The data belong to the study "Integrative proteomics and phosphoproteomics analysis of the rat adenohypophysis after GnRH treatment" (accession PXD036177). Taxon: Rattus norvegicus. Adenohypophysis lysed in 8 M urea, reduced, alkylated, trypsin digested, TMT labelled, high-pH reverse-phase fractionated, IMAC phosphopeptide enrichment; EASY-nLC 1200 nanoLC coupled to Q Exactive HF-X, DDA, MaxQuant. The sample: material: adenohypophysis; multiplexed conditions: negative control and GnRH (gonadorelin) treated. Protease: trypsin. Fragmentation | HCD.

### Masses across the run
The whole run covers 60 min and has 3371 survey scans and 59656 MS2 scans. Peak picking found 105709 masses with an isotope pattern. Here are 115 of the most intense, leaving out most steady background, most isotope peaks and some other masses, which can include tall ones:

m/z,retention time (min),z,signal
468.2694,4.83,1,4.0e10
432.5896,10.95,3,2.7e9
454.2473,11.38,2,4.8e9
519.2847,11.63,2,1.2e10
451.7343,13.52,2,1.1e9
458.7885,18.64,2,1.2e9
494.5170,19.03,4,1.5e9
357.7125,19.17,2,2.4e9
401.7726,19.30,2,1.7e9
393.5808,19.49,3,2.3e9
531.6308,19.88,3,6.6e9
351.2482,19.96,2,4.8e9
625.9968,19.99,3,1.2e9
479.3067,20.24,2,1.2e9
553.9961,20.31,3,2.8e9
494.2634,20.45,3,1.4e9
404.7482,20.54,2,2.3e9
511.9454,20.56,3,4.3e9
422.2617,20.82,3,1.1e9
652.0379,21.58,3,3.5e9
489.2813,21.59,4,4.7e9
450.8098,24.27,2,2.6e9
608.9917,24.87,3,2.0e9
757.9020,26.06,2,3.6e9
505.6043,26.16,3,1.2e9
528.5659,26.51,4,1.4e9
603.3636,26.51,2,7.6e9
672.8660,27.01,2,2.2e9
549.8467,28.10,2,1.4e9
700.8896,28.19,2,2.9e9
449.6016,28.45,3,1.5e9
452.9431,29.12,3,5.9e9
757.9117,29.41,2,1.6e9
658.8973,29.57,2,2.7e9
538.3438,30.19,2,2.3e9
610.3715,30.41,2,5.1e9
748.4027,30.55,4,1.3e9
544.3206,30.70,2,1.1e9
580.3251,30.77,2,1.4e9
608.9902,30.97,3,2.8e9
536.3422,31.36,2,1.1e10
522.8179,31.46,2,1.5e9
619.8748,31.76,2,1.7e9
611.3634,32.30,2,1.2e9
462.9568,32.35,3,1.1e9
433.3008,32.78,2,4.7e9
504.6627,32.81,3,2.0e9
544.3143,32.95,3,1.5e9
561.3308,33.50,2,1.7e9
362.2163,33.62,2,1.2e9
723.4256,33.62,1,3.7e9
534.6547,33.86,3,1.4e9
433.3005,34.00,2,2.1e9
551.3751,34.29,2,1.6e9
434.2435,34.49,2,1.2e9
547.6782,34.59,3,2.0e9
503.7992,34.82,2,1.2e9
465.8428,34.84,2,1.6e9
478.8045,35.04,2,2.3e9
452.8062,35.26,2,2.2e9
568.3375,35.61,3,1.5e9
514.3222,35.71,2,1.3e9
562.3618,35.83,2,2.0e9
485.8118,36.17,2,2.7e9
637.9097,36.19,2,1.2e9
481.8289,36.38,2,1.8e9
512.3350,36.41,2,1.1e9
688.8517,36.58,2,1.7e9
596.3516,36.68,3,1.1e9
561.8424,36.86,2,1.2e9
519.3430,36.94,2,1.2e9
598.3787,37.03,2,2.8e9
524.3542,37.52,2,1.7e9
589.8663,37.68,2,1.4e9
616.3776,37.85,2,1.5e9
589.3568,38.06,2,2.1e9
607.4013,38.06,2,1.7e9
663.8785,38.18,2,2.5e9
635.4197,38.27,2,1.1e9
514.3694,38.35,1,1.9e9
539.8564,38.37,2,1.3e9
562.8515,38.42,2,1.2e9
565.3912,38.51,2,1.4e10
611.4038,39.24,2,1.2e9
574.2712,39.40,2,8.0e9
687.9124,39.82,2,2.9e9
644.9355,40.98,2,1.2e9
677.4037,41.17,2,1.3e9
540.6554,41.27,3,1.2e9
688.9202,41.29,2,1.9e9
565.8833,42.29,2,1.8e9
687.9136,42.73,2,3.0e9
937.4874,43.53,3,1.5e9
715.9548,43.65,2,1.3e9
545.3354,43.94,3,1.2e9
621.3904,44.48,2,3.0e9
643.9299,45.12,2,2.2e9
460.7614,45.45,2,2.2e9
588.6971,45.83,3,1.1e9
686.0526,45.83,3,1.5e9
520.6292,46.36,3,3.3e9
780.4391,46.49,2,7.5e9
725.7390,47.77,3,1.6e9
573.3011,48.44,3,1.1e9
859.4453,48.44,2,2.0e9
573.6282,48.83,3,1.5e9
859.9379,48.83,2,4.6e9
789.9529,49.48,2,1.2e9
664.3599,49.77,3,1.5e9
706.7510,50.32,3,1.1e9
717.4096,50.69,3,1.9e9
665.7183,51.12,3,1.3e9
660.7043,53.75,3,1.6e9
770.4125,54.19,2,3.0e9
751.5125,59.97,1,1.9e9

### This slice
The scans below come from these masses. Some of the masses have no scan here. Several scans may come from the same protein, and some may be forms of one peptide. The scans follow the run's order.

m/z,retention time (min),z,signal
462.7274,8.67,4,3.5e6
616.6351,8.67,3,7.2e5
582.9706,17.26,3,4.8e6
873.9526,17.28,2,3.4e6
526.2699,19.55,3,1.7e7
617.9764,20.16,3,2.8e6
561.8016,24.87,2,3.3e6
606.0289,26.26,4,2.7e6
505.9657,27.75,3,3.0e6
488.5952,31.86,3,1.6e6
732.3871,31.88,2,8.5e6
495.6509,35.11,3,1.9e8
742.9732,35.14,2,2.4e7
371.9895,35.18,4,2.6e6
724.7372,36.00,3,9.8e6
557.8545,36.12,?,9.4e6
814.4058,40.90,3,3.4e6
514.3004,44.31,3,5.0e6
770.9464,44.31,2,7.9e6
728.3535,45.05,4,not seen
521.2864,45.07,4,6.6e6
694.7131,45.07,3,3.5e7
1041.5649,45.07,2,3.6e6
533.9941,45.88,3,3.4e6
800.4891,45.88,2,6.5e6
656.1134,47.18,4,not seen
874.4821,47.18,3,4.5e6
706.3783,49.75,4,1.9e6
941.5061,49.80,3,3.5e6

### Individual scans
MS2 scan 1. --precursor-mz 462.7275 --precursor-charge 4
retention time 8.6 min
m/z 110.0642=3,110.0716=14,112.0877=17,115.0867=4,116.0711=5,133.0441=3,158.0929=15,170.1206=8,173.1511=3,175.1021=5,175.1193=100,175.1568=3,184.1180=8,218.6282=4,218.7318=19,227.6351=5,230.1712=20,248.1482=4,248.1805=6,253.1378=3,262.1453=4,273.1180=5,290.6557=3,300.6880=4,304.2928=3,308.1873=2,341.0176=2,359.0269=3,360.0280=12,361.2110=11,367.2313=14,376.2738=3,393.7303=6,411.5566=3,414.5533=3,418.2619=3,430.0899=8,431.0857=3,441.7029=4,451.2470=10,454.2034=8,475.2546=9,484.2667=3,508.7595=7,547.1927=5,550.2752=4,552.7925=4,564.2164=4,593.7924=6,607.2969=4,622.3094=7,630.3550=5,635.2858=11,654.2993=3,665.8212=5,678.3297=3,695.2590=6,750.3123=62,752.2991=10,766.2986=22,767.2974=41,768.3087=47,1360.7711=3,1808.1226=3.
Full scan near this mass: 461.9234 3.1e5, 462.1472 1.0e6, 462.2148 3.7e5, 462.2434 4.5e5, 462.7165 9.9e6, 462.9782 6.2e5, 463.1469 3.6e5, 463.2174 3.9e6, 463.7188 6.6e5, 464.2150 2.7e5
Suggested sequence: [+229.1629]-HSSGSM[+15.9949]DDRPSISAR
Confidence: almost certain
Runners-up: -
Fragment assignments:
175.1193 y1
630.3550 y6
393.7303 y7^2
451.2470 y8^2
508.7595 y9^2
654.2993 y12^2
367.2313 b1
184.1180 b1^2
227.6351 b2^2
158.0929 y1-17
622.3094 y12-64^2
218.6282 b2-18^2
262.1453 b3-18^2
290.6557 b4-18^2
110.0716 immonium H
112.0877 immonium R-17
230.1712 intact tag

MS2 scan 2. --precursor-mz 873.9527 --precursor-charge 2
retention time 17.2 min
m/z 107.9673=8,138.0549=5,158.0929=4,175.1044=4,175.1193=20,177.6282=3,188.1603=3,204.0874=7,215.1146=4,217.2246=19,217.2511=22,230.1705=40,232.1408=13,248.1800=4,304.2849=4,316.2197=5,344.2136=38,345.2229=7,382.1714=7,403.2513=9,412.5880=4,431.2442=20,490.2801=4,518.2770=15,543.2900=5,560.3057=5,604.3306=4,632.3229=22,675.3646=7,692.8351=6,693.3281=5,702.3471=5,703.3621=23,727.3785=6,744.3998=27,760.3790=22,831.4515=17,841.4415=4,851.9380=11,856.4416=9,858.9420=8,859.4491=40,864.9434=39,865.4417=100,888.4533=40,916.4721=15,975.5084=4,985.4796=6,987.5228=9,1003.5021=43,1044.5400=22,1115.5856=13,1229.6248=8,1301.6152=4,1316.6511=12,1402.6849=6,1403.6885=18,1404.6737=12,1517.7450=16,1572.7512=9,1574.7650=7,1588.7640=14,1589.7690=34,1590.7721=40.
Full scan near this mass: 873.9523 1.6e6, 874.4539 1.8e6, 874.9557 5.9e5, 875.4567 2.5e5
Suggested sequence: [+229.1629]-NSSNAGVGSPSNTIGR
Confidence: almost certain
Runners-up: -
Fragment assignments:
175.1193 y1
232.1408 y2
345.2229 y3
744.3998 y7
888.4533 y9
987.5228 y10
1044.5400 y11
1115.5856 y12
1229.6248 y13
1316.6511 y14
1403.6885 y15
702.3471 y15^2
344.2136 b1
431.2442 b2
518.2770 b3
632.3229 b4
703.3621 b5
760.3790 b6
859.4491 b7
916.4721 b8
1003.5021 b9
1402.6849 b13
158.0929 y1-17
215.1146 y2-17
543.2900 y5-17
727.3785 y7-17
841.4415 b7-18
316.2197 a1
403.2513 a2
490.2801 a3
675.3646 a5
831.4515 a7
975.5084 a9
864.9434 precursor-18^2
865.4417 precursor-17^2
230.1705 intact tag

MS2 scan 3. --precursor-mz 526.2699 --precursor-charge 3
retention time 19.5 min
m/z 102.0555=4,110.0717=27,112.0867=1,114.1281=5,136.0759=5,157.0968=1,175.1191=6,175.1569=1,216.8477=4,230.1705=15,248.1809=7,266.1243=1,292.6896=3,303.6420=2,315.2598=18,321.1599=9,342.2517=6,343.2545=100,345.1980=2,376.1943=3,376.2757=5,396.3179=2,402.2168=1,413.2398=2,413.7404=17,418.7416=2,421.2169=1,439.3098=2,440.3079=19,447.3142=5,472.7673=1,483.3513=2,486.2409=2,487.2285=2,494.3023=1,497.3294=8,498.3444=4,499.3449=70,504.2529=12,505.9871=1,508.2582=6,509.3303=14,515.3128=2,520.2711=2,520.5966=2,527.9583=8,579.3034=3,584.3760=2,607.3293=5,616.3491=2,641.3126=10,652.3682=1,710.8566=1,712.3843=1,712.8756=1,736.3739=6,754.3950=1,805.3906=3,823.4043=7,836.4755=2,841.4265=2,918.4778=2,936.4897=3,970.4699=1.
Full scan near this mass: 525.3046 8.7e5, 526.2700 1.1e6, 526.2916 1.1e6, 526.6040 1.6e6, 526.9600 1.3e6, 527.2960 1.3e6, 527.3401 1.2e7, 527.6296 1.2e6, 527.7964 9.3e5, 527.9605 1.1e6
Suggested sequence: [+229.1629]-DYVESLHQNSR
Confidence: almost certain
Runners-up: -
Fragment assignments:
175.1191 y1
376.1943 y3
504.2529 y4
641.3126 y5
321.1599 y5^2
754.3950 y6
841.4265 y7
421.2169 y7^2
970.4699 y8
345.1980 b1
508.2582 b2
607.3293 b3
736.3739 b4
823.4043 b5
936.4897 b6
486.2409 y4-18
487.2285 y4-17
805.3906 b5-18
918.4778 b6-18
520.2711 precursor-18^3
520.5966 precursor-17^3
102.0555 immonium E
110.0717 immonium H
112.0867 immonium R-17
136.0759 immonium Y
230.1705 intact tag

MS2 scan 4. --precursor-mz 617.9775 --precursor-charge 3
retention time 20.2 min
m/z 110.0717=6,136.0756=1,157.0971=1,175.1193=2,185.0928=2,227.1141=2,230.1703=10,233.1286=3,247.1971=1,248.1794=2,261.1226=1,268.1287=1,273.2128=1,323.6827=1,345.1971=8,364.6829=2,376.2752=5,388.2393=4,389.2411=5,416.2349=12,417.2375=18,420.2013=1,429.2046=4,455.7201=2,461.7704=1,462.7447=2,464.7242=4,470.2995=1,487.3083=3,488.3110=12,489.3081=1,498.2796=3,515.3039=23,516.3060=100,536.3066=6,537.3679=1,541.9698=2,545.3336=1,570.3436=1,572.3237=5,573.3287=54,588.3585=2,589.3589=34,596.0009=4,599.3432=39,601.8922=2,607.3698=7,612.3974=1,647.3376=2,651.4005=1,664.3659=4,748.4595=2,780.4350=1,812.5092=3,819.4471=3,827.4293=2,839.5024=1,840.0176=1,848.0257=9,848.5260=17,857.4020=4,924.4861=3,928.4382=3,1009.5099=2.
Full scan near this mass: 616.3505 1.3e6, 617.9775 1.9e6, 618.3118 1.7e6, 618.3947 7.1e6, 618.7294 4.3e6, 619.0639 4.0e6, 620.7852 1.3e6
Suggested sequence: [+229.1629]-MHTEEAPYQC[+57.0215]K[+229.1629]
Confidence: highly likely
Runners-up: -
Fragment assignments:
376.2752 y1
536.3066 y2
664.3659 y3
827.4293 y4
924.4861 y5
462.7447 y5^2
364.6829 b4^2
857.4020 b5
429.2046 b5^2
928.4382 b6
464.7242 b6^2
647.3376 y3-17
420.2013 b5-18^2
455.7201 b6-18^2
110.0717 immonium H
136.0756 immonium Y
230.1703 intact tag

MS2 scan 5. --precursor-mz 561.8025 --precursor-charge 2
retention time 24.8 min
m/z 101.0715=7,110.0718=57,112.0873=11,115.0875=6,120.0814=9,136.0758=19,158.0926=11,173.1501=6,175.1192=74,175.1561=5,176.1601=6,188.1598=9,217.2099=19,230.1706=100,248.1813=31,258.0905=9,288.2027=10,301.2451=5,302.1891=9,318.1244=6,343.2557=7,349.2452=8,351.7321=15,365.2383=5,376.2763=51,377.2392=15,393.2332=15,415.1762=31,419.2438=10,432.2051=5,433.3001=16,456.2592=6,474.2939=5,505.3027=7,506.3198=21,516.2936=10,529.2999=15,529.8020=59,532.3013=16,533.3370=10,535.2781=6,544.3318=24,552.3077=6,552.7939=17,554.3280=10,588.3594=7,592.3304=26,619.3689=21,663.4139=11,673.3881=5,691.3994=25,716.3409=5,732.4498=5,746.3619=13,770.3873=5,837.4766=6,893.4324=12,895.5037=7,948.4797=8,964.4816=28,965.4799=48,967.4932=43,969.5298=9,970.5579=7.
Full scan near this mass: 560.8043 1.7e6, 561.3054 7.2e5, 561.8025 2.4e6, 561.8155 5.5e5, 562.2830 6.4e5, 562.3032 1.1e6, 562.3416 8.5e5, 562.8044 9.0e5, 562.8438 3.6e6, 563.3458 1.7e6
Suggested sequence: [+229.1629]-FGASVPC[+57.0215]R
Confidence: almost certain
Runners-up: -
Fragment assignments:
175.1192 y1
432.2051 y3
746.3619 y7
377.2392 b1
505.3027 b3
592.3304 b4
691.3994 b5
948.4797 b7
158.0926 y1-17
318.1244 y2-17
415.1762 y3-17
673.3881 b5-18
349.2452 a1
552.7939 precursor-18^2
112.0873 immonium R-17
120.0814 immonium F
230.1706 intact tag

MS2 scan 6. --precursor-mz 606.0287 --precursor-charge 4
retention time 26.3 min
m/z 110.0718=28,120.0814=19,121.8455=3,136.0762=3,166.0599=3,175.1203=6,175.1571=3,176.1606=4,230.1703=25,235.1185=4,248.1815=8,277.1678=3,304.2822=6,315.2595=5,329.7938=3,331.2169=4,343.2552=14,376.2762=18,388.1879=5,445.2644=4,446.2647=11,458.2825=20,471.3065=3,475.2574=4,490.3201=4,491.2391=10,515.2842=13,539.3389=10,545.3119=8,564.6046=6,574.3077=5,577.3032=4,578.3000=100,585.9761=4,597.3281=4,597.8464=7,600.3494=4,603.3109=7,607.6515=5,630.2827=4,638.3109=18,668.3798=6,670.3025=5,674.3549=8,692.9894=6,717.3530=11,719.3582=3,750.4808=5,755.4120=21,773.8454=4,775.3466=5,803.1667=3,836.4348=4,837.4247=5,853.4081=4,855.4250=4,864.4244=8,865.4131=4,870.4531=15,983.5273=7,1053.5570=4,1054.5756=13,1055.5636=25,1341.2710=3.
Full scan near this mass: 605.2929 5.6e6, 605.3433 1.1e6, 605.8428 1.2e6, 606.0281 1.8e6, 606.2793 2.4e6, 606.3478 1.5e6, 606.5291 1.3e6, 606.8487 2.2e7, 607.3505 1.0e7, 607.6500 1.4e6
Suggested sequence: [+229.1629]-MNQNFPHGGAM[+15.9949]DTHFANMR
Confidence: highly likely
Runners-up: -
Fragment assignments:
175.1203 y1
491.2391 y4
638.3109 y5
388.1879 y6^2
475.2574 b2
603.3109 b3
717.3530 b4
864.4244 b5
836.4348 a5
110.0718 immonium H
120.0814 immonium F
230.1703 intact tag

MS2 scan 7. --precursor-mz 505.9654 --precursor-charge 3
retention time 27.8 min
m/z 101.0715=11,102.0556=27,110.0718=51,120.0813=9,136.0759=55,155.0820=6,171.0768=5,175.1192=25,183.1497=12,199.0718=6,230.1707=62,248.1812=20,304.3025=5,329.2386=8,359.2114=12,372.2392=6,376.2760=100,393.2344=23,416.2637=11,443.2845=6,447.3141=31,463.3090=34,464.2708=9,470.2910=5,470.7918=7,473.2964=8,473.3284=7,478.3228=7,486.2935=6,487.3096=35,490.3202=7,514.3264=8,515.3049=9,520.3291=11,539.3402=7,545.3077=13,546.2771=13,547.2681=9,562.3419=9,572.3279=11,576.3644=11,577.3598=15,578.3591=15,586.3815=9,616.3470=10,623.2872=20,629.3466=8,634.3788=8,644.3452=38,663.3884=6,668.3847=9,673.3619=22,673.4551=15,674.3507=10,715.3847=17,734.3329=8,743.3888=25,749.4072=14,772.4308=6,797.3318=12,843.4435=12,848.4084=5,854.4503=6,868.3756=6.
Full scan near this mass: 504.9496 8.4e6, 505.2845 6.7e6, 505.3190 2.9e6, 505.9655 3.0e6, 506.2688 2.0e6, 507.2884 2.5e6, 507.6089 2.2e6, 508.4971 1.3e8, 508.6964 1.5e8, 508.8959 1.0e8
Suggested sequence: [+229.1629]-VDAEAQPISK[+229.1629]
Confidence: almost certain
Runners-up: -
Fragment assignments:
376.2760 y1
463.3090 y2
673.4551 y4
329.2386 b1
515.3049 b3
644.3452 b4
715.3847 b5
843.4435 b6
487.3096 a3
101.0715 immonium Q
102.0556 immonium E
230.1707 intact tag

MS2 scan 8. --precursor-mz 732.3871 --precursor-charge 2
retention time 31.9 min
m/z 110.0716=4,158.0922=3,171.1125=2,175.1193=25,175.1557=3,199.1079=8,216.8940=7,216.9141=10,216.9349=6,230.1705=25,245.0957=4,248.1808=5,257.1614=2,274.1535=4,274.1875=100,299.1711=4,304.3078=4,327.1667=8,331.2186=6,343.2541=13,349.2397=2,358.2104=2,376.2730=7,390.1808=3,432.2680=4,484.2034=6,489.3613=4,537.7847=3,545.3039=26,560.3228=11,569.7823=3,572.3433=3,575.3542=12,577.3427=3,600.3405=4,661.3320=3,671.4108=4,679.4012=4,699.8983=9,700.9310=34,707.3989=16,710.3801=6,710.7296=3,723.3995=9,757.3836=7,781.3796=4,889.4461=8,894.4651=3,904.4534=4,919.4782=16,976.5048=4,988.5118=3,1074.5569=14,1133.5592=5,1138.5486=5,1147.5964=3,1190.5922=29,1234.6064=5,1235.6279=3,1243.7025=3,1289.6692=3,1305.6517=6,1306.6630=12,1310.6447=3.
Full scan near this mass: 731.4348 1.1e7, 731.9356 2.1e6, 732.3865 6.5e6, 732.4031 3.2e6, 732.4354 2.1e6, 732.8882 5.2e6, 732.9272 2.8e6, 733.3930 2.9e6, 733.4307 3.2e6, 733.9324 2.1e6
Suggested sequence: [+229.1629]-TTQFPDGVDVR
Confidence: almost certain
Runners-up: -
Fragment assignments:
175.1193 y1
274.1875 y2
545.3039 y5
757.3836 y7
904.4534 y8
1133.5592 y10
331.2186 b1
432.2680 b2
560.3228 b3
707.3989 b4
919.4782 b6
976.5048 b7
1190.5922 b9
1289.6692 b10
158.0922 y1-17
257.1614 y2-17
679.4012 a4
484.2034 internal PDGVD
230.1705 intact tag

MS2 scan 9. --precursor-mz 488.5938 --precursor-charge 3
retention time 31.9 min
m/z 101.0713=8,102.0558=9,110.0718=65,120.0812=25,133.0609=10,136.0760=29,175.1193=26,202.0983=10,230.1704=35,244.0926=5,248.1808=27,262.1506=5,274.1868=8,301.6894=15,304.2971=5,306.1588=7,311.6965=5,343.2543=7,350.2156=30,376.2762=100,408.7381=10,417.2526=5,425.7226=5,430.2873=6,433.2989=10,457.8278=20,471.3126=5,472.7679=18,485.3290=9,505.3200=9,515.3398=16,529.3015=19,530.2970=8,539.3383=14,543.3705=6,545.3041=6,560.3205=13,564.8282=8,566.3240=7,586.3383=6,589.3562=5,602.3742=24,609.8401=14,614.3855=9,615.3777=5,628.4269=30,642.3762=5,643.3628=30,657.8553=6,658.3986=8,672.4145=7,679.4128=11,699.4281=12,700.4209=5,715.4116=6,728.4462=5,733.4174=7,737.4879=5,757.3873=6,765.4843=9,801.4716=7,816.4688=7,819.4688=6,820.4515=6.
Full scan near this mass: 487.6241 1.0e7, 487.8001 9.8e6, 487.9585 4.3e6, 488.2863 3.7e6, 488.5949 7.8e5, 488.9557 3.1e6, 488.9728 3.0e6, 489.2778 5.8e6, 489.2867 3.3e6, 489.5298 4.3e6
The same neutral mass as scan 8, in a different charge state and at about the same time. Shared peaks include scan 8's b3, y1, y2, y5 and y7.
Suggested sequence: [+229.1629]-TTQFPDGVDVR
Confidence: highly likely
Runners-up: -
Fragment assignments:
175.1193 y1
274.1868 y2
545.3041 y5
757.3873 y7
560.3205 b3
101.0713 immonium Q
120.0812 immonium F
230.1704 intact tag

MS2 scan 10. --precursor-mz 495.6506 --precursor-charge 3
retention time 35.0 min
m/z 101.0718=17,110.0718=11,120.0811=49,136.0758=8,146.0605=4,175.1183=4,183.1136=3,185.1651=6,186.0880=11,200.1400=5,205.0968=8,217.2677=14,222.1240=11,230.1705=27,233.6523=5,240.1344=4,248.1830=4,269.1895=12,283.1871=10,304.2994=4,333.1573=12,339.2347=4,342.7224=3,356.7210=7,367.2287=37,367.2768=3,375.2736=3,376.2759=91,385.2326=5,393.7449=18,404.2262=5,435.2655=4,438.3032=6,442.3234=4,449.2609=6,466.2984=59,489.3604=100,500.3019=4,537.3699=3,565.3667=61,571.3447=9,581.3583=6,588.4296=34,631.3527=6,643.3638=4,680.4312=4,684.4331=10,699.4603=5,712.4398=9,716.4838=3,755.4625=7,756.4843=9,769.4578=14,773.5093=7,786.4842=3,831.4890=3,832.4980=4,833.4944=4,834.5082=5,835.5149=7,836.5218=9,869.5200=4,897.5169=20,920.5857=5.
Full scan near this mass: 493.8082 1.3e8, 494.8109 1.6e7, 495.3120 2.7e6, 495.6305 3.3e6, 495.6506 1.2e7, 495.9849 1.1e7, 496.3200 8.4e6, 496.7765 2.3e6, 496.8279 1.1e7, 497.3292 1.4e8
Suggested sequence: [+229.1629]-HVVFGQVIK[+229.1629]
Confidence: almost certain
Runners-up: -
Fragment assignments:
376.2759 y1
489.3604 y2
588.4296 y3
716.4838 y4
773.5093 y5
920.5857 y6
367.2287 b1
466.2984 b2
233.6523 b2^2
565.3667 b3
283.1871 b3^2
712.4398 b4
356.7210 b4^2
769.4578 b5
385.2326 b5^2
897.5169 b6
449.2609 b6^2
699.4603 y4-17
756.4843 y5-17
339.2347 a1
438.3032 a2
537.3699 a3
869.5200 a6
186.0880 internal GQ
205.0968 internal FG
333.1573 internal FGQ
101.0718 immonium Q
110.0718 immonium H
120.0811 immonium F
230.1705 intact tag

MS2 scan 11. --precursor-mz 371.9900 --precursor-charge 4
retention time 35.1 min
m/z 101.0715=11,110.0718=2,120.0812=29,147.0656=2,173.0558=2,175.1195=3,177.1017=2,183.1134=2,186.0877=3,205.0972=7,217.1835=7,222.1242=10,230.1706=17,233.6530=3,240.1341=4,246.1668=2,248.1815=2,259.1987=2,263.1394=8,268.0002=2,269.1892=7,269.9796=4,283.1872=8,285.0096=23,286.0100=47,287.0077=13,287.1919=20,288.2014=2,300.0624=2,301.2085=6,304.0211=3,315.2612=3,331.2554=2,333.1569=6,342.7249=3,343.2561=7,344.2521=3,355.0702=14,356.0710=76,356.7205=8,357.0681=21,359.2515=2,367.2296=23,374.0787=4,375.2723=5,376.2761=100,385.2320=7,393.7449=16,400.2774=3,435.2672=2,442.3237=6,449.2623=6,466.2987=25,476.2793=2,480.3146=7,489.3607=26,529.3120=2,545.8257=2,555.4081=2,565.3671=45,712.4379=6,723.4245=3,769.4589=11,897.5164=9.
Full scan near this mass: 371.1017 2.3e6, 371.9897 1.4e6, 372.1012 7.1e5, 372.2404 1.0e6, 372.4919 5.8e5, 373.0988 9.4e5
Same neutral mass as scan 10, at another charge and at about the same time. The peaks in common include that scan's b4, b4^2, b5, b5^2, b6, b6^2, y1 and y2.
Suggested sequence: [+229.1629]-HVVFGQVIK[+229.1629]
Confidence: almost certain
Runners-up: -
Fragment assignments:
376.2761 y1
489.3607 y2
367.2296 b1
466.2987 b2
233.6530 b2^2
565.3671 b3
283.1872 b3^2
712.4379 b4
356.7205 b4^2
769.4589 b5
385.2320 b5^2
897.5164 b6
449.2623 b6^2
359.2515 y1-17
177.1017 internal FG-28
186.0877 internal GQ
205.0972 internal FG
333.1569 internal FGQ
101.0715 immonium Q
110.0718 immonium H
120.0812 immonium F
230.1706 intact tag

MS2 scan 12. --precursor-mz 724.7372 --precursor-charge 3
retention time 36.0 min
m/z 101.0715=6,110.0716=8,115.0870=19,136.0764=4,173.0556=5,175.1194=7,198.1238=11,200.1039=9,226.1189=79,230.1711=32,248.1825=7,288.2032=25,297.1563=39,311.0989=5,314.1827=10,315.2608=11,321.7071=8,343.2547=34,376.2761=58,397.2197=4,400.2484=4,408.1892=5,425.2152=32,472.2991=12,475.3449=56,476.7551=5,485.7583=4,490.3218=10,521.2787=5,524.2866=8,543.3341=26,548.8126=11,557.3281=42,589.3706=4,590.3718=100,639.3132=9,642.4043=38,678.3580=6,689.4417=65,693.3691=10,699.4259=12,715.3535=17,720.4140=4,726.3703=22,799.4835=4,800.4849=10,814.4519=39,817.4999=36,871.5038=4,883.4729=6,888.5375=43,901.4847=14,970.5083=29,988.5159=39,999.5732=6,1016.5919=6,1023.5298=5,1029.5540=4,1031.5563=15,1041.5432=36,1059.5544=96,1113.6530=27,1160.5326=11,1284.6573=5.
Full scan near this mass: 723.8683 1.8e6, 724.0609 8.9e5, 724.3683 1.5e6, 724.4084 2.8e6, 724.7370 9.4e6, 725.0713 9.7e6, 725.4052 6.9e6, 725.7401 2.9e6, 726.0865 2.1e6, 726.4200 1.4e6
Suggested sequence: [+229.1629]-IEAVGDSSAPQAQVDVK[+229.1629]
Confidence: almost certain
Runners-up: -
Fragment assignments:
376.2761 y1
475.3449 y2
590.3718 y3
689.4417 y4
817.4999 y5
888.5375 y6
1016.5919 y7
1113.6530 y8
557.3281 y8^2
343.2547 b1
472.2991 b2
543.3341 b3
642.4043 b4
699.4259 b5
814.4519 b6
901.4847 b7
988.5159 b8
1059.5544 b9
1284.6573 b11
799.4835 y5-18
400.2484 y5-18^2
871.5038 y6-17
999.5732 y7-17
548.8126 y8-17^2
883.4729 b7-18
970.5083 b8-18
1041.5432 b9-18
315.2608 a1
1031.5563 a9
173.0556 internal GD
198.1238 internal PQ-28
200.1039 internal QA
226.1189 internal PQ
297.1563 internal APQ
425.2152 internal PQAQ
524.2866 internal PQAQV
639.3132 internal PQAQVD
101.0715 immonium Q
230.1711 intact tag

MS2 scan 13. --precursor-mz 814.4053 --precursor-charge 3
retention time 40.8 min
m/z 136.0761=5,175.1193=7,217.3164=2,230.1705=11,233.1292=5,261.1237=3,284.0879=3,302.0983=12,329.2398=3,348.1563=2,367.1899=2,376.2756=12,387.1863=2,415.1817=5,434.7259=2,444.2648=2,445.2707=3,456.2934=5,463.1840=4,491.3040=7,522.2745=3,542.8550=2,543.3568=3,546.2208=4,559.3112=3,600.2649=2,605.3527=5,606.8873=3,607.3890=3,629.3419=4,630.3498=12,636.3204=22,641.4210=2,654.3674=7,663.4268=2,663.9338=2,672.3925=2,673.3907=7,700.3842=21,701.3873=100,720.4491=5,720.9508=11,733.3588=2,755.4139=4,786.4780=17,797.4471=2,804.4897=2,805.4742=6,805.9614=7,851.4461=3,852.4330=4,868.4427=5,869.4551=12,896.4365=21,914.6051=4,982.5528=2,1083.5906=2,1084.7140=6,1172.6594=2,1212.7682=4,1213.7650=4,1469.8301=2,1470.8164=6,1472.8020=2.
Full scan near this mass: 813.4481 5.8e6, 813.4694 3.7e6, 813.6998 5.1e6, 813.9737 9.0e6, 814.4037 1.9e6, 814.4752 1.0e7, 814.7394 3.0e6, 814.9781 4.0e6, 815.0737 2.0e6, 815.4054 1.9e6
Suggested sequence: [+229.1629]-EYNPYPYSDTINTYDK[+229.1629]
Confidence: almost certain
Runners-up: -
Fragment assignments:
376.2756 y1
491.3040 y2
654.3674 y3
755.4139 y4
869.4551 y5
1083.5906 y7
522.2745 b2
636.3204 b3
896.4365 b5
851.4461 y5-18
852.4330 y5-17
868.4427 a5
348.1563 internal PYS
463.1840 internal PYSD
136.0761 immonium Y
230.1705 intact tag

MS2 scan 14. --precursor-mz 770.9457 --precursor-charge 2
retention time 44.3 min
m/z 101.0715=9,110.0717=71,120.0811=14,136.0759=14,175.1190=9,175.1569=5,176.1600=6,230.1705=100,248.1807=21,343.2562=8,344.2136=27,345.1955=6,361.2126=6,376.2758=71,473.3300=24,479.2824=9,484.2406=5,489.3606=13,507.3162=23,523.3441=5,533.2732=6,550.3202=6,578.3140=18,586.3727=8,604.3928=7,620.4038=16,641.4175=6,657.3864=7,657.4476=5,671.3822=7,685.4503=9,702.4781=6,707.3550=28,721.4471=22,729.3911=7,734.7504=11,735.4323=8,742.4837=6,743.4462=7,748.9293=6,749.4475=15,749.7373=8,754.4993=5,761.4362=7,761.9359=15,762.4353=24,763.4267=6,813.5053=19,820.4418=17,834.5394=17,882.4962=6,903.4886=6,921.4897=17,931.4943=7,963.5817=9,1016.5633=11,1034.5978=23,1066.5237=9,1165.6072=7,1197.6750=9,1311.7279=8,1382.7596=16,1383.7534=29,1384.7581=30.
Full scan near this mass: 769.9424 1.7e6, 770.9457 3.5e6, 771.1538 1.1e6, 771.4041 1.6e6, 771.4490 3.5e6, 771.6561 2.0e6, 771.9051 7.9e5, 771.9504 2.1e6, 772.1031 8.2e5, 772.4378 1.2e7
Suggested sequence: [+229.1629]-NYAELTIMK[+229.1629]
Confidence: almost certain
Runners-up: -
Fragment assignments:
376.2758 y1
507.3162 y2
620.4038 y3
721.4471 y4
834.5394 y5
963.5817 y6
1197.6750 y8
344.2136 b1
578.3140 b3
707.3550 b4
820.4418 b5
921.4897 b6
1165.6072 b8
1016.5633 b7-18
479.2824 a2
550.3202 a3
761.9359 precursor-18^2
762.4353 precursor-17^2
136.0759 immonium Y
230.1705 intact tag

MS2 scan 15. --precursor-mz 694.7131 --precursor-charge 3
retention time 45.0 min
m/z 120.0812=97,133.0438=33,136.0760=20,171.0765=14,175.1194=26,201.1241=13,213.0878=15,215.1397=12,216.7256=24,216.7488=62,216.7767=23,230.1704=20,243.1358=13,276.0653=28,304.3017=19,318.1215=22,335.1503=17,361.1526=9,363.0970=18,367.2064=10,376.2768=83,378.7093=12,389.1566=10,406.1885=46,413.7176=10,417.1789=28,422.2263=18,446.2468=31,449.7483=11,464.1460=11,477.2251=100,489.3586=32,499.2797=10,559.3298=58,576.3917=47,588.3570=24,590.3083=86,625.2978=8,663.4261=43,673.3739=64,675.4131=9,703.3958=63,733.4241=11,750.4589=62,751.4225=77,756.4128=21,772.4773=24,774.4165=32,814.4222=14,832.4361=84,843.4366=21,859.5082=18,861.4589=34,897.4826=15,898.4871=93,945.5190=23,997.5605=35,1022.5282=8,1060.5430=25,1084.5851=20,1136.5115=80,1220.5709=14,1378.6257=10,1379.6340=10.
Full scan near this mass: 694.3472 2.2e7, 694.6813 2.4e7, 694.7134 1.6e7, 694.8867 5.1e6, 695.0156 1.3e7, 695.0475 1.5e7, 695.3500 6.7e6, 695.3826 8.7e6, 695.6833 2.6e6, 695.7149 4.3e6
Suggested sequence: [+229.1629]-AISSYFVSTM[+15.9949]SSSIK[+229.1629]
Confidence: almost certain
Runners-up: -
Fragment assignments:
376.2768 y1
489.3586 y2
576.3917 y3
663.4261 y4
750.4589 y5
897.4826 y6
588.3570 b4
751.4225 b5
898.4871 b6
997.5605 b7
1084.5851 b8
733.4241 y5-17
120.0812 immonium F
136.0760 immonium Y
230.1704 intact tag
Likely co-fragmented peptide: [+229.1629]-DTINTSC[+57.0215]DIELLAAC[+57.0215]R [z=3] - y1 175.1194, y2 335.1503, y3 406.1885, b2 446.2468, y4 477.2251, b3 559.3298, y5 590.3083, b4 673.3739, y6 703.3958, b5 774.4165, y7 832.4361, b6 861.4589, y8 945.5190, y9 1060.5430, b8 1136.5115

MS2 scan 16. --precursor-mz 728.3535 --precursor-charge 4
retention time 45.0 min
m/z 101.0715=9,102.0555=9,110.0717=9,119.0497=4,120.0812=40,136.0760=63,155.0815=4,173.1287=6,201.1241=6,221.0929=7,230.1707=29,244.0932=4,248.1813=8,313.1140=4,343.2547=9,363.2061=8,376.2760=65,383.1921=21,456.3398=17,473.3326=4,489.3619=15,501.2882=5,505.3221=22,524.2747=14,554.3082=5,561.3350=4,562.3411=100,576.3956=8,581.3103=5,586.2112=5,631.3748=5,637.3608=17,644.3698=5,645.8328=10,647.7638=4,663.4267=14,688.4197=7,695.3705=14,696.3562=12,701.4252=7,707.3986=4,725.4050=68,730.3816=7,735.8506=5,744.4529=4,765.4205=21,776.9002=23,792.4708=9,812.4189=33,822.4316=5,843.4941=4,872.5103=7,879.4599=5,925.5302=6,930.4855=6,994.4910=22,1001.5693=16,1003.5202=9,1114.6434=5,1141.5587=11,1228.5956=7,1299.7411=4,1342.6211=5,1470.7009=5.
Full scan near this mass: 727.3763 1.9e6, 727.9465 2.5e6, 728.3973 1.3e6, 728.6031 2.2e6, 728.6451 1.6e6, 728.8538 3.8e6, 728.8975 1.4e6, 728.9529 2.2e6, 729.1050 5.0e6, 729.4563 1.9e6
Suggested sequence: [+229.1629]-FM[+15.9949]IQGGDFSNQNGTGGESIYGEK[+229.1629]
Confidence: almost certain
Runners-up: -
Fragment assignments:
376.2760 y1
505.3221 y2
562.3411 y3
725.4050 y4
363.2061 y4^2
925.5302 y6
524.2747 b2
637.3608 b3
765.4205 b4
822.4316 b5
879.4599 b6
994.4910 b7
1141.5587 b8
1228.5956 b9
1342.6211 b10
1470.7009 b11
707.3986 y4-18
701.4252 b4-64
930.4855 b7-64
173.1287 internal SI-28
201.1241 internal SI
221.0929 internal YG
244.0932 internal GGE
101.0715 immonium Q
102.0555 immonium E
120.0812 immonium F
136.0760 immonium Y
230.1707 intact tag

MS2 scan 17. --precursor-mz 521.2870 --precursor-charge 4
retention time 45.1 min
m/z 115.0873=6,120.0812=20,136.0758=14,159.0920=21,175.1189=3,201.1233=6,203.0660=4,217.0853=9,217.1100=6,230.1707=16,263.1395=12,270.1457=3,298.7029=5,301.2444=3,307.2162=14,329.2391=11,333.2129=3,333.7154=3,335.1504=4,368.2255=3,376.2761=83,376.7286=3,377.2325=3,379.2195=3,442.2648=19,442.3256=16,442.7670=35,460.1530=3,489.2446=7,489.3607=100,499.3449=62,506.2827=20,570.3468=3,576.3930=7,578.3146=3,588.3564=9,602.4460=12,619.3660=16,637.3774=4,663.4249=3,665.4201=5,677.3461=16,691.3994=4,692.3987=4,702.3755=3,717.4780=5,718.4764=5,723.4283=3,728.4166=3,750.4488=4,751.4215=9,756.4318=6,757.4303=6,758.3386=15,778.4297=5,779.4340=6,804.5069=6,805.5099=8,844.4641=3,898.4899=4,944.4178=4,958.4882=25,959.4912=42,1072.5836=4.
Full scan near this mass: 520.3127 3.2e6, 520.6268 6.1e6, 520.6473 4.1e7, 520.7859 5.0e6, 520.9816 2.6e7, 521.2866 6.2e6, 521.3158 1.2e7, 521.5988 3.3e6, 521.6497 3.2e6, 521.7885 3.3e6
The same neutral mass as scan 15, in a different charge state and at about the same time. Recurring here: that scan's b4, b5, b6, y1, y2, y3 and y4.
Suggested sequence: [+229.1629]-AISSYFVSTM[+15.9949]SSSIK[+229.1629]
Confidence: almost certain
Runners-up: -
Fragment assignments:
376.2761 y1
489.3607 y2
576.3930 y3
663.4249 y4
588.3564 b4
751.4215 b5
898.4899 b6
570.3468 b4-18
723.4283 a5
120.0812 immonium F
136.0758 immonium Y
230.1707 intact tag
Likely co-fragmented peptide: [+229.1629]-VLGPC[+57.0215]SDILK[+229.1629] [z=3] - b2 442.3256, b3 499.3449, y3 602.4460, b5 756.4318, y5 804.5069, b7 958.4882

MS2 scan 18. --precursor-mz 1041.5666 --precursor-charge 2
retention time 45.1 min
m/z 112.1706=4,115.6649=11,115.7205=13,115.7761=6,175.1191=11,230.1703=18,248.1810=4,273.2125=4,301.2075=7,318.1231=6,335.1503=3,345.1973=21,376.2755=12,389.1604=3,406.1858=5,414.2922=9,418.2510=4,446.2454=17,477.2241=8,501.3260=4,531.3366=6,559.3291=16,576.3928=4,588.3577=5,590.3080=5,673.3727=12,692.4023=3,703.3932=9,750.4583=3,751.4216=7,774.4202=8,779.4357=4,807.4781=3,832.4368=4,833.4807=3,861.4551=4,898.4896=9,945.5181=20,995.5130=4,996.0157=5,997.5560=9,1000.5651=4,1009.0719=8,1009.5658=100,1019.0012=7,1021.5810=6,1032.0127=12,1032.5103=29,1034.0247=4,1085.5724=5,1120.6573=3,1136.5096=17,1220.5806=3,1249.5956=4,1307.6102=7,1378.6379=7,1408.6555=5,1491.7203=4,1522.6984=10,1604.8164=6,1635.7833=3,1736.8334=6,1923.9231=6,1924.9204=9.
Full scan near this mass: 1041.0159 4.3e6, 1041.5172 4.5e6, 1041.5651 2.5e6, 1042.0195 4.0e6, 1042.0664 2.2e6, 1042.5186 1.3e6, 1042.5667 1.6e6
Same neutral mass as scan 17, at another charge and at about the same time. The peaks in common include that scan's b4, b5, b6, y1 and y3.
Suggested sequence: [+229.1629]-AISSYFVSTM[+15.9949]SSSIK[+229.1629]
Confidence: highly likely
Runners-up: -
Fragment assignments:
376.2755 y1
576.3928 y3
750.4583 y5
1085.5724 y8
301.2075 b1
414.2922 b2
501.3260 b3
588.3577 b4
751.4216 b5
898.4896 b6
997.5560 b7
1021.5810 y8-64
273.2125 a1
1009.5658 precursor-64^2
230.1703 intact tag
Likely co-fragmented peptide: [+229.1629]-DTINTSC[+57.0215]DIELLAAC[+57.0215]R [z=2] - y1 175.1191, y2 335.1503, y3 406.1858, b2 446.2454, y4 477.2241, b3 559.3291, y5 590.3080, b4 673.3727, y6 703.3932, b5 774.4202, y7 832.4368, b6 861.4551, y8 945.5181, b8 1136.5096, y10 1220.5806, b9 1249.5956, y11 1307.6102, b10 1378.6379, y12 1408.6555, b11 1491.7203, y13 1522.6984, b12 1604.8164, y14 1635.7833, y15 1736.8334

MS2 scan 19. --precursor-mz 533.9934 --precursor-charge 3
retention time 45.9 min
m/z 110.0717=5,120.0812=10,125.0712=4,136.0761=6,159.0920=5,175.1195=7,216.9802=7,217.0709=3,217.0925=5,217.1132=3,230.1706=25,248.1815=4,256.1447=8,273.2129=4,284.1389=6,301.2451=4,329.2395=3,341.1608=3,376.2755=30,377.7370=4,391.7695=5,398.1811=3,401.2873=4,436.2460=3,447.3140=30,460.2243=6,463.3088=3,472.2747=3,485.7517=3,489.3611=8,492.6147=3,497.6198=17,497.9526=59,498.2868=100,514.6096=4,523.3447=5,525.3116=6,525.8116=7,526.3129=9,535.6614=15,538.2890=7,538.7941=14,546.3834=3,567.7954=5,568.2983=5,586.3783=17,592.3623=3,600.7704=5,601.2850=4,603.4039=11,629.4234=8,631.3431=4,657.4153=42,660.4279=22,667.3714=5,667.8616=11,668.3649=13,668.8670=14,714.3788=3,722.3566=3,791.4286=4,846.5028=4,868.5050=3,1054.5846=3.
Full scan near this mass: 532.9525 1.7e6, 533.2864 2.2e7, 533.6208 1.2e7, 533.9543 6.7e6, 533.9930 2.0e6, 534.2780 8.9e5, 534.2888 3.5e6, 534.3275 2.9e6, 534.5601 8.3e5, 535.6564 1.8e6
Suggested sequence: [+229.1629]-VSLGAPWGGVAK[+229.1629]
Confidence: almost certain
Runners-up: -
Fragment assignments:
376.2755 y1
447.3140 y2
546.3834 y3
603.4039 y4
660.4279 y5
846.5028 y6
329.2395 b1
586.3783 b4
657.4153 b5
1054.5846 b9
301.2451 a1
629.4234 a5
341.1608 internal PWG
398.1811 internal PWGG
159.0920 immonium W
230.1706 intact tag

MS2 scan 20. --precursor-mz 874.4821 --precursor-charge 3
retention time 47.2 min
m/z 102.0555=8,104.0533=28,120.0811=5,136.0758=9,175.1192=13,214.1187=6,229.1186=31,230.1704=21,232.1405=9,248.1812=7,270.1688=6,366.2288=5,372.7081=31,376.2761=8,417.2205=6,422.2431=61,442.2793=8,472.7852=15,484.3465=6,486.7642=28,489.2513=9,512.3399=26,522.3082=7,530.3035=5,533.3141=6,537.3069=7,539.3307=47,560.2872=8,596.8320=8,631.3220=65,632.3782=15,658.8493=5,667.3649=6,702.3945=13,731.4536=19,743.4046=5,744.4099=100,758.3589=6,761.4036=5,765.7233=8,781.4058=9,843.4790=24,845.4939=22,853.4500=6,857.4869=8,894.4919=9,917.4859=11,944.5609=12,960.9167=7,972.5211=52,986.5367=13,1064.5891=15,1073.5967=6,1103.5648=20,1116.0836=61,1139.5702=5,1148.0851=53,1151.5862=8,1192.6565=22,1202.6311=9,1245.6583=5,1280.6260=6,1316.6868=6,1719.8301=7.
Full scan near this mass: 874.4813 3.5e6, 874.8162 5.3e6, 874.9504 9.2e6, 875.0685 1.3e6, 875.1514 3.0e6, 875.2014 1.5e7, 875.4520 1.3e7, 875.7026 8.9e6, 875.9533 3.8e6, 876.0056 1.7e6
Suggested sequence: [+229.1629]-TTTVVNVEGDALGAGILNHLNQR
Confidence: almost certain
Runners-up: -
Fragment assignments:
175.1192 y1
417.2205 y3
530.3035 y4
667.3649 y5
781.4058 y6
894.4919 y7
1064.5891 y9
1192.6565 y11
596.8320 y11^2
533.3141 b3
632.3782 b4
731.4536 b5
845.4939 b6
944.5609 b7
1073.5967 b8
1245.6583 b10
1316.6868 b11
102.0555 immonium E
230.1704 intact tag
Likely co-fragmented peptide: [+229.1629]-SGDAAIVEMVPGK[+229.1629]PM[+15.9949]C[+57.0215]VESFSQYPPLGR [z=4] - y2 232.1405, y4 442.2793, b3 489.2513, y5 539.3307, b4 560.2872, b5 631.3220, y6 702.3945, b6 744.4099, b7 843.4790, y8 917.4859, b8 972.5211, b9 1103.5648, y10 1151.5862, b10 1202.6311, y11 1280.6260

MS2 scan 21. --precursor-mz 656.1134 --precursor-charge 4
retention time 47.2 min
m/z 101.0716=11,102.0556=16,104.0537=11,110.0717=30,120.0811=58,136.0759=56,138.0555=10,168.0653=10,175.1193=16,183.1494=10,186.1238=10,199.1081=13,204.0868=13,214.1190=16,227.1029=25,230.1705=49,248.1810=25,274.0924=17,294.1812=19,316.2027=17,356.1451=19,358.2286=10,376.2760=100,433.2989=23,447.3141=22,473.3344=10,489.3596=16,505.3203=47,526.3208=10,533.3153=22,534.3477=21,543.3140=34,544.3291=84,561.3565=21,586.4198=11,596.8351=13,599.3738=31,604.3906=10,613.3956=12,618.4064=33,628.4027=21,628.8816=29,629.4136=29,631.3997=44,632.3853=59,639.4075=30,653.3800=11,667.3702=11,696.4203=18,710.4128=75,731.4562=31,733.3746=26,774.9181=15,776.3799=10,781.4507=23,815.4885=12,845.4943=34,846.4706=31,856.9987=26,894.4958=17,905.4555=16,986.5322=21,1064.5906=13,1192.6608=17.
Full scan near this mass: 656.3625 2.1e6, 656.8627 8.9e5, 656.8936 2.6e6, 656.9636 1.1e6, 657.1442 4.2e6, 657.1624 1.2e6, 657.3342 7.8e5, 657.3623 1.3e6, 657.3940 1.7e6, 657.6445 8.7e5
The same neutral mass as scan 20, at another charge and at about the same time. Recurring here: that scan's b5, b6, y1, y5, y7, y9, y11 and y11^2.
Suggested sequence: [+229.1629]-TTTVVNVEGDALGAGILNHLNQR
Confidence: almost certain
Runners-up: -
Fragment assignments:
175.1193 y1
667.3702 y5
894.4958 y7
1064.5906 y9
1192.6608 y11
596.8351 y11^2
653.3800 y12^2
774.9181 y15^2
533.3153 b3
632.3853 b4
731.4562 b5
845.4943 b6
986.5322 y19-18^2
505.3203 a3
604.3906 a4
101.0716 immonium Q
102.0556 immonium E
110.0717 immonium H
230.1705 intact tag

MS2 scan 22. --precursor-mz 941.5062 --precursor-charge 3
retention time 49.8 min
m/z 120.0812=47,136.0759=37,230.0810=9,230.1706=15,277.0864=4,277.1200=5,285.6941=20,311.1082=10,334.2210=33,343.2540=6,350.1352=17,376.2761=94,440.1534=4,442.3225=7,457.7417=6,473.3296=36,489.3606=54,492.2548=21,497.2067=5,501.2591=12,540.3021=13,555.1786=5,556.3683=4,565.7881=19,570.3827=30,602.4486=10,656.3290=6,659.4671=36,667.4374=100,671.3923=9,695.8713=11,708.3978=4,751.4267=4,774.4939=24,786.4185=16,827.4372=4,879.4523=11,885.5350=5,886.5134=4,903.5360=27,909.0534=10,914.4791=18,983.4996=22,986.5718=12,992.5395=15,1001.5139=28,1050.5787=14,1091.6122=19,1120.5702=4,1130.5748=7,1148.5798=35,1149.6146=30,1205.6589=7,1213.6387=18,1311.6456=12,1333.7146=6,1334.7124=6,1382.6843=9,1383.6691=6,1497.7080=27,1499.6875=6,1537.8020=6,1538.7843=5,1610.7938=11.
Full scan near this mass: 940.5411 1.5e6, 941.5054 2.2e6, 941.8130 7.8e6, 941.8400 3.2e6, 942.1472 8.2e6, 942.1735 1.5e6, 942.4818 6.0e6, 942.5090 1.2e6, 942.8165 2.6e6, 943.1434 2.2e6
Suggested sequence: [+229.1629]-YFPAGNIVNQGFFEENVPPPK[+229.1629]
Confidence: almost certain
Runners-up: -
Fragment assignments:
376.2761 y1
473.3296 y2
570.3827 y3
285.6941 y3^2
667.4374 y4
334.2210 y4^2
540.3021 b2
708.3978 b4
879.4523 b6
992.5395 b7
1091.6122 b8
1205.6589 b9
1333.7146 b10
1537.8020 b12
277.1200 internal FE
120.0812 immonium F
136.0759 immonium Y
230.1706 intact tag
1334.7124 b10 iso1

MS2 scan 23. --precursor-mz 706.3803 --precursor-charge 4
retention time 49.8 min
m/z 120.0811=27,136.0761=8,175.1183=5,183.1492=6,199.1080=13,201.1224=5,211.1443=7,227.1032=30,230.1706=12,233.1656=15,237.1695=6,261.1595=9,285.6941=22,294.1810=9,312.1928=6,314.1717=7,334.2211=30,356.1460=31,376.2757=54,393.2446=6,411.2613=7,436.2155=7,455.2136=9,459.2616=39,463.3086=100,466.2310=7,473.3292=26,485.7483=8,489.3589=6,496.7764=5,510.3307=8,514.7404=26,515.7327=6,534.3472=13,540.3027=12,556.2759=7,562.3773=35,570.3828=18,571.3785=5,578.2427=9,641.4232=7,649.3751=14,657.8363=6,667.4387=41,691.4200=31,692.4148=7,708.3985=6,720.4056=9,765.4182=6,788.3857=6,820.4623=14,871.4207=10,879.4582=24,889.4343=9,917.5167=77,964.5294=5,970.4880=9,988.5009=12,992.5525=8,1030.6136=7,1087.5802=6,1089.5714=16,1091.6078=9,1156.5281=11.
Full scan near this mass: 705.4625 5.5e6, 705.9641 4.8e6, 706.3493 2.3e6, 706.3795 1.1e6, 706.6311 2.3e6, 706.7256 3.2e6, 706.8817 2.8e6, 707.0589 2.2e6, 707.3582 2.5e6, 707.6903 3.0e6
The same neutral mass as scan 22, at another charge and at about the same time. The peaks in common include that scan's b7, b8, y1, y2, y3, y3^2, y4 and y4^2.
Suggested sequence: [+229.1629]-YFPAGNIVNQGFFEENVPPPK[+229.1629]
Confidence: almost certain
Runners-up: -
Fragment assignments:
376.2757 y1
473.3292 y2
237.1695 y2^2
570.3828 y3
285.6941 y3^2
667.4387 y4
334.2211 y4^2
540.3027 b2
708.3985 b4
765.4182 b5
879.4582 b6
992.5525 b7
1091.6078 b8
496.7764 y7-17^2
294.1810 internal VPP
120.0811 immonium F
136.0761 immonium Y
230.1706 intact tag

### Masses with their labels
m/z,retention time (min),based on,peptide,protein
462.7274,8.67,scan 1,[+229.1629]-HSSGSM[+15.9949]DDRPSISAR,Sgsm1
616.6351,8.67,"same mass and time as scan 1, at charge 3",[+229.1629]-HSSGSM[+15.9949]DDRPSISAR,Sgsm1
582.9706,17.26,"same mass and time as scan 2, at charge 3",[+229.1629]-NSSNAGVGSPSNTIGR,Clasp1
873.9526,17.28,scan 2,[+229.1629]-NSSNAGVGSPSNTIGR,Clasp1
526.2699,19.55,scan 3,[+229.1629]-DYVESLHQNSR,Sgsm1
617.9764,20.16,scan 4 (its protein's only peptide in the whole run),[+229.1629]-MHTEEAPYQC[+57.0215]K[+229.1629],Zscan21 (rests on one peptide)
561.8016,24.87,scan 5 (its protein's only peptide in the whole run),[+229.1629]-FGASVPC[+57.0215]R,Kmt2d (rests on one peptide)
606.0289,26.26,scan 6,[+229.1629]-MNQNFPHGGAM[+15.9949]DTHFANMR,Sgsm1
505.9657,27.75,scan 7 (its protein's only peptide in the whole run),[+229.1629]-VDAEAQPISK[+229.1629],Trmt10a (rests on one peptide)
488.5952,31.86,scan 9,[+229.1629]-TTQFPDGVDVR,Pla2g15
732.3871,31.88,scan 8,[+229.1629]-TTQFPDGVDVR,Pla2g15
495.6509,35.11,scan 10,[+229.1629]-HVVFGQVIK[+229.1629],Ppid
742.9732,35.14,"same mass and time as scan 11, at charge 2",[+229.1629]-HVVFGQVIK[+229.1629],Ppid
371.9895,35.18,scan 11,[+229.1629]-HVVFGQVIK[+229.1629],Ppid
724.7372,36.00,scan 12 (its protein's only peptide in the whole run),[+229.1629]-IEAVGDSSAPQAQVDVK[+229.1629],Rpap3 (rests on one peptide)
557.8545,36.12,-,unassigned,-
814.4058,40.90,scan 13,[+229.1629]-EYNPYPYSDTINTYDK[+229.1629],Clasp1
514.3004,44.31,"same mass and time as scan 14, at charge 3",[+229.1629]-NYAELTIMK[+229.1629],Clasp1
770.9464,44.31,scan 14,[+229.1629]-NYAELTIMK[+229.1629],Clasp1
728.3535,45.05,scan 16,[+229.1629]-FM[+15.9949]IQGGDFSNQNGTGGESIYGEK[+229.1629],Ppid
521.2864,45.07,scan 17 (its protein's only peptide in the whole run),[+229.1629]-AISSYFVSTM[+15.9949]SSSIK[+229.1629],Macroh2a1 (rests on one peptide)
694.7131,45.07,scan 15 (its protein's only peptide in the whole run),[+229.1629]-AISSYFVSTM[+15.9949]SSSIK[+229.1629],Macroh2a1 (rests on one peptide)
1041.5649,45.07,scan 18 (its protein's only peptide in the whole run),[+229.1629]-AISSYFVSTM[+15.9949]SSSIK[+229.1629],Macroh2a1 (rests on one peptide)
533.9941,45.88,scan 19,[+229.1629]-VSLGAPWGGVAK[+229.1629],Pla2g15
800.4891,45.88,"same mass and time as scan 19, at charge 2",[+229.1629]-VSLGAPWGGVAK[+229.1629],Pla2g15
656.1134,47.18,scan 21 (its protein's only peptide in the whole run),[+229.1629]-TTTVVNVEGDALGAGILNHLNQR,Slc1a4 (rests on one peptide)
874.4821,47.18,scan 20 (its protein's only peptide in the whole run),[+229.1629]-TTTVVNVEGDALGAGILNHLNQR,Slc1a4 (rests on one peptide)
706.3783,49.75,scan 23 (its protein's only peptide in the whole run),[+229.1629]-YFPAGNIVNQGFFEENVPPPK[+229.1629],Glipr2 (rests on one peptide)
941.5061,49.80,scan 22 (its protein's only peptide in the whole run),[+229.1629]-YFPAGNIVNQGFFEENVPPPK[+229.1629],Glipr2 (rests on one peptide)

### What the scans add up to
- Scans 1, 3 and 6: 3 peptides of Small G protein signaling modulator 1 (Sgsm1, A0A8I6A6E1). These scans cover residues 228-253 and 1009-1027 of its 1148 residues.
- Scans 2, 13 and 14: 3 peptides of Cytoplasmic linker associated protein 1 (Clasp1, F1LNQ9). These scans cover residues 1123-1138, 1303-1318 and 1423-1431 of its 1578 residues.
- Scans 8, 9 and 19: 2 peptides of Lysosomal phospholipase A and acyltransferase (Pla2g15, Q675A5). These scans cover residues 104-114 and 224-235 of its 413 residues.
- Scans 10, 11 and 16: 2 peptides of Peptidyl-prolyl cis-trans isomerase D (Ppid, Q6DGG0). These scans cover residues 80-102 and 146-154 of its 370 residues.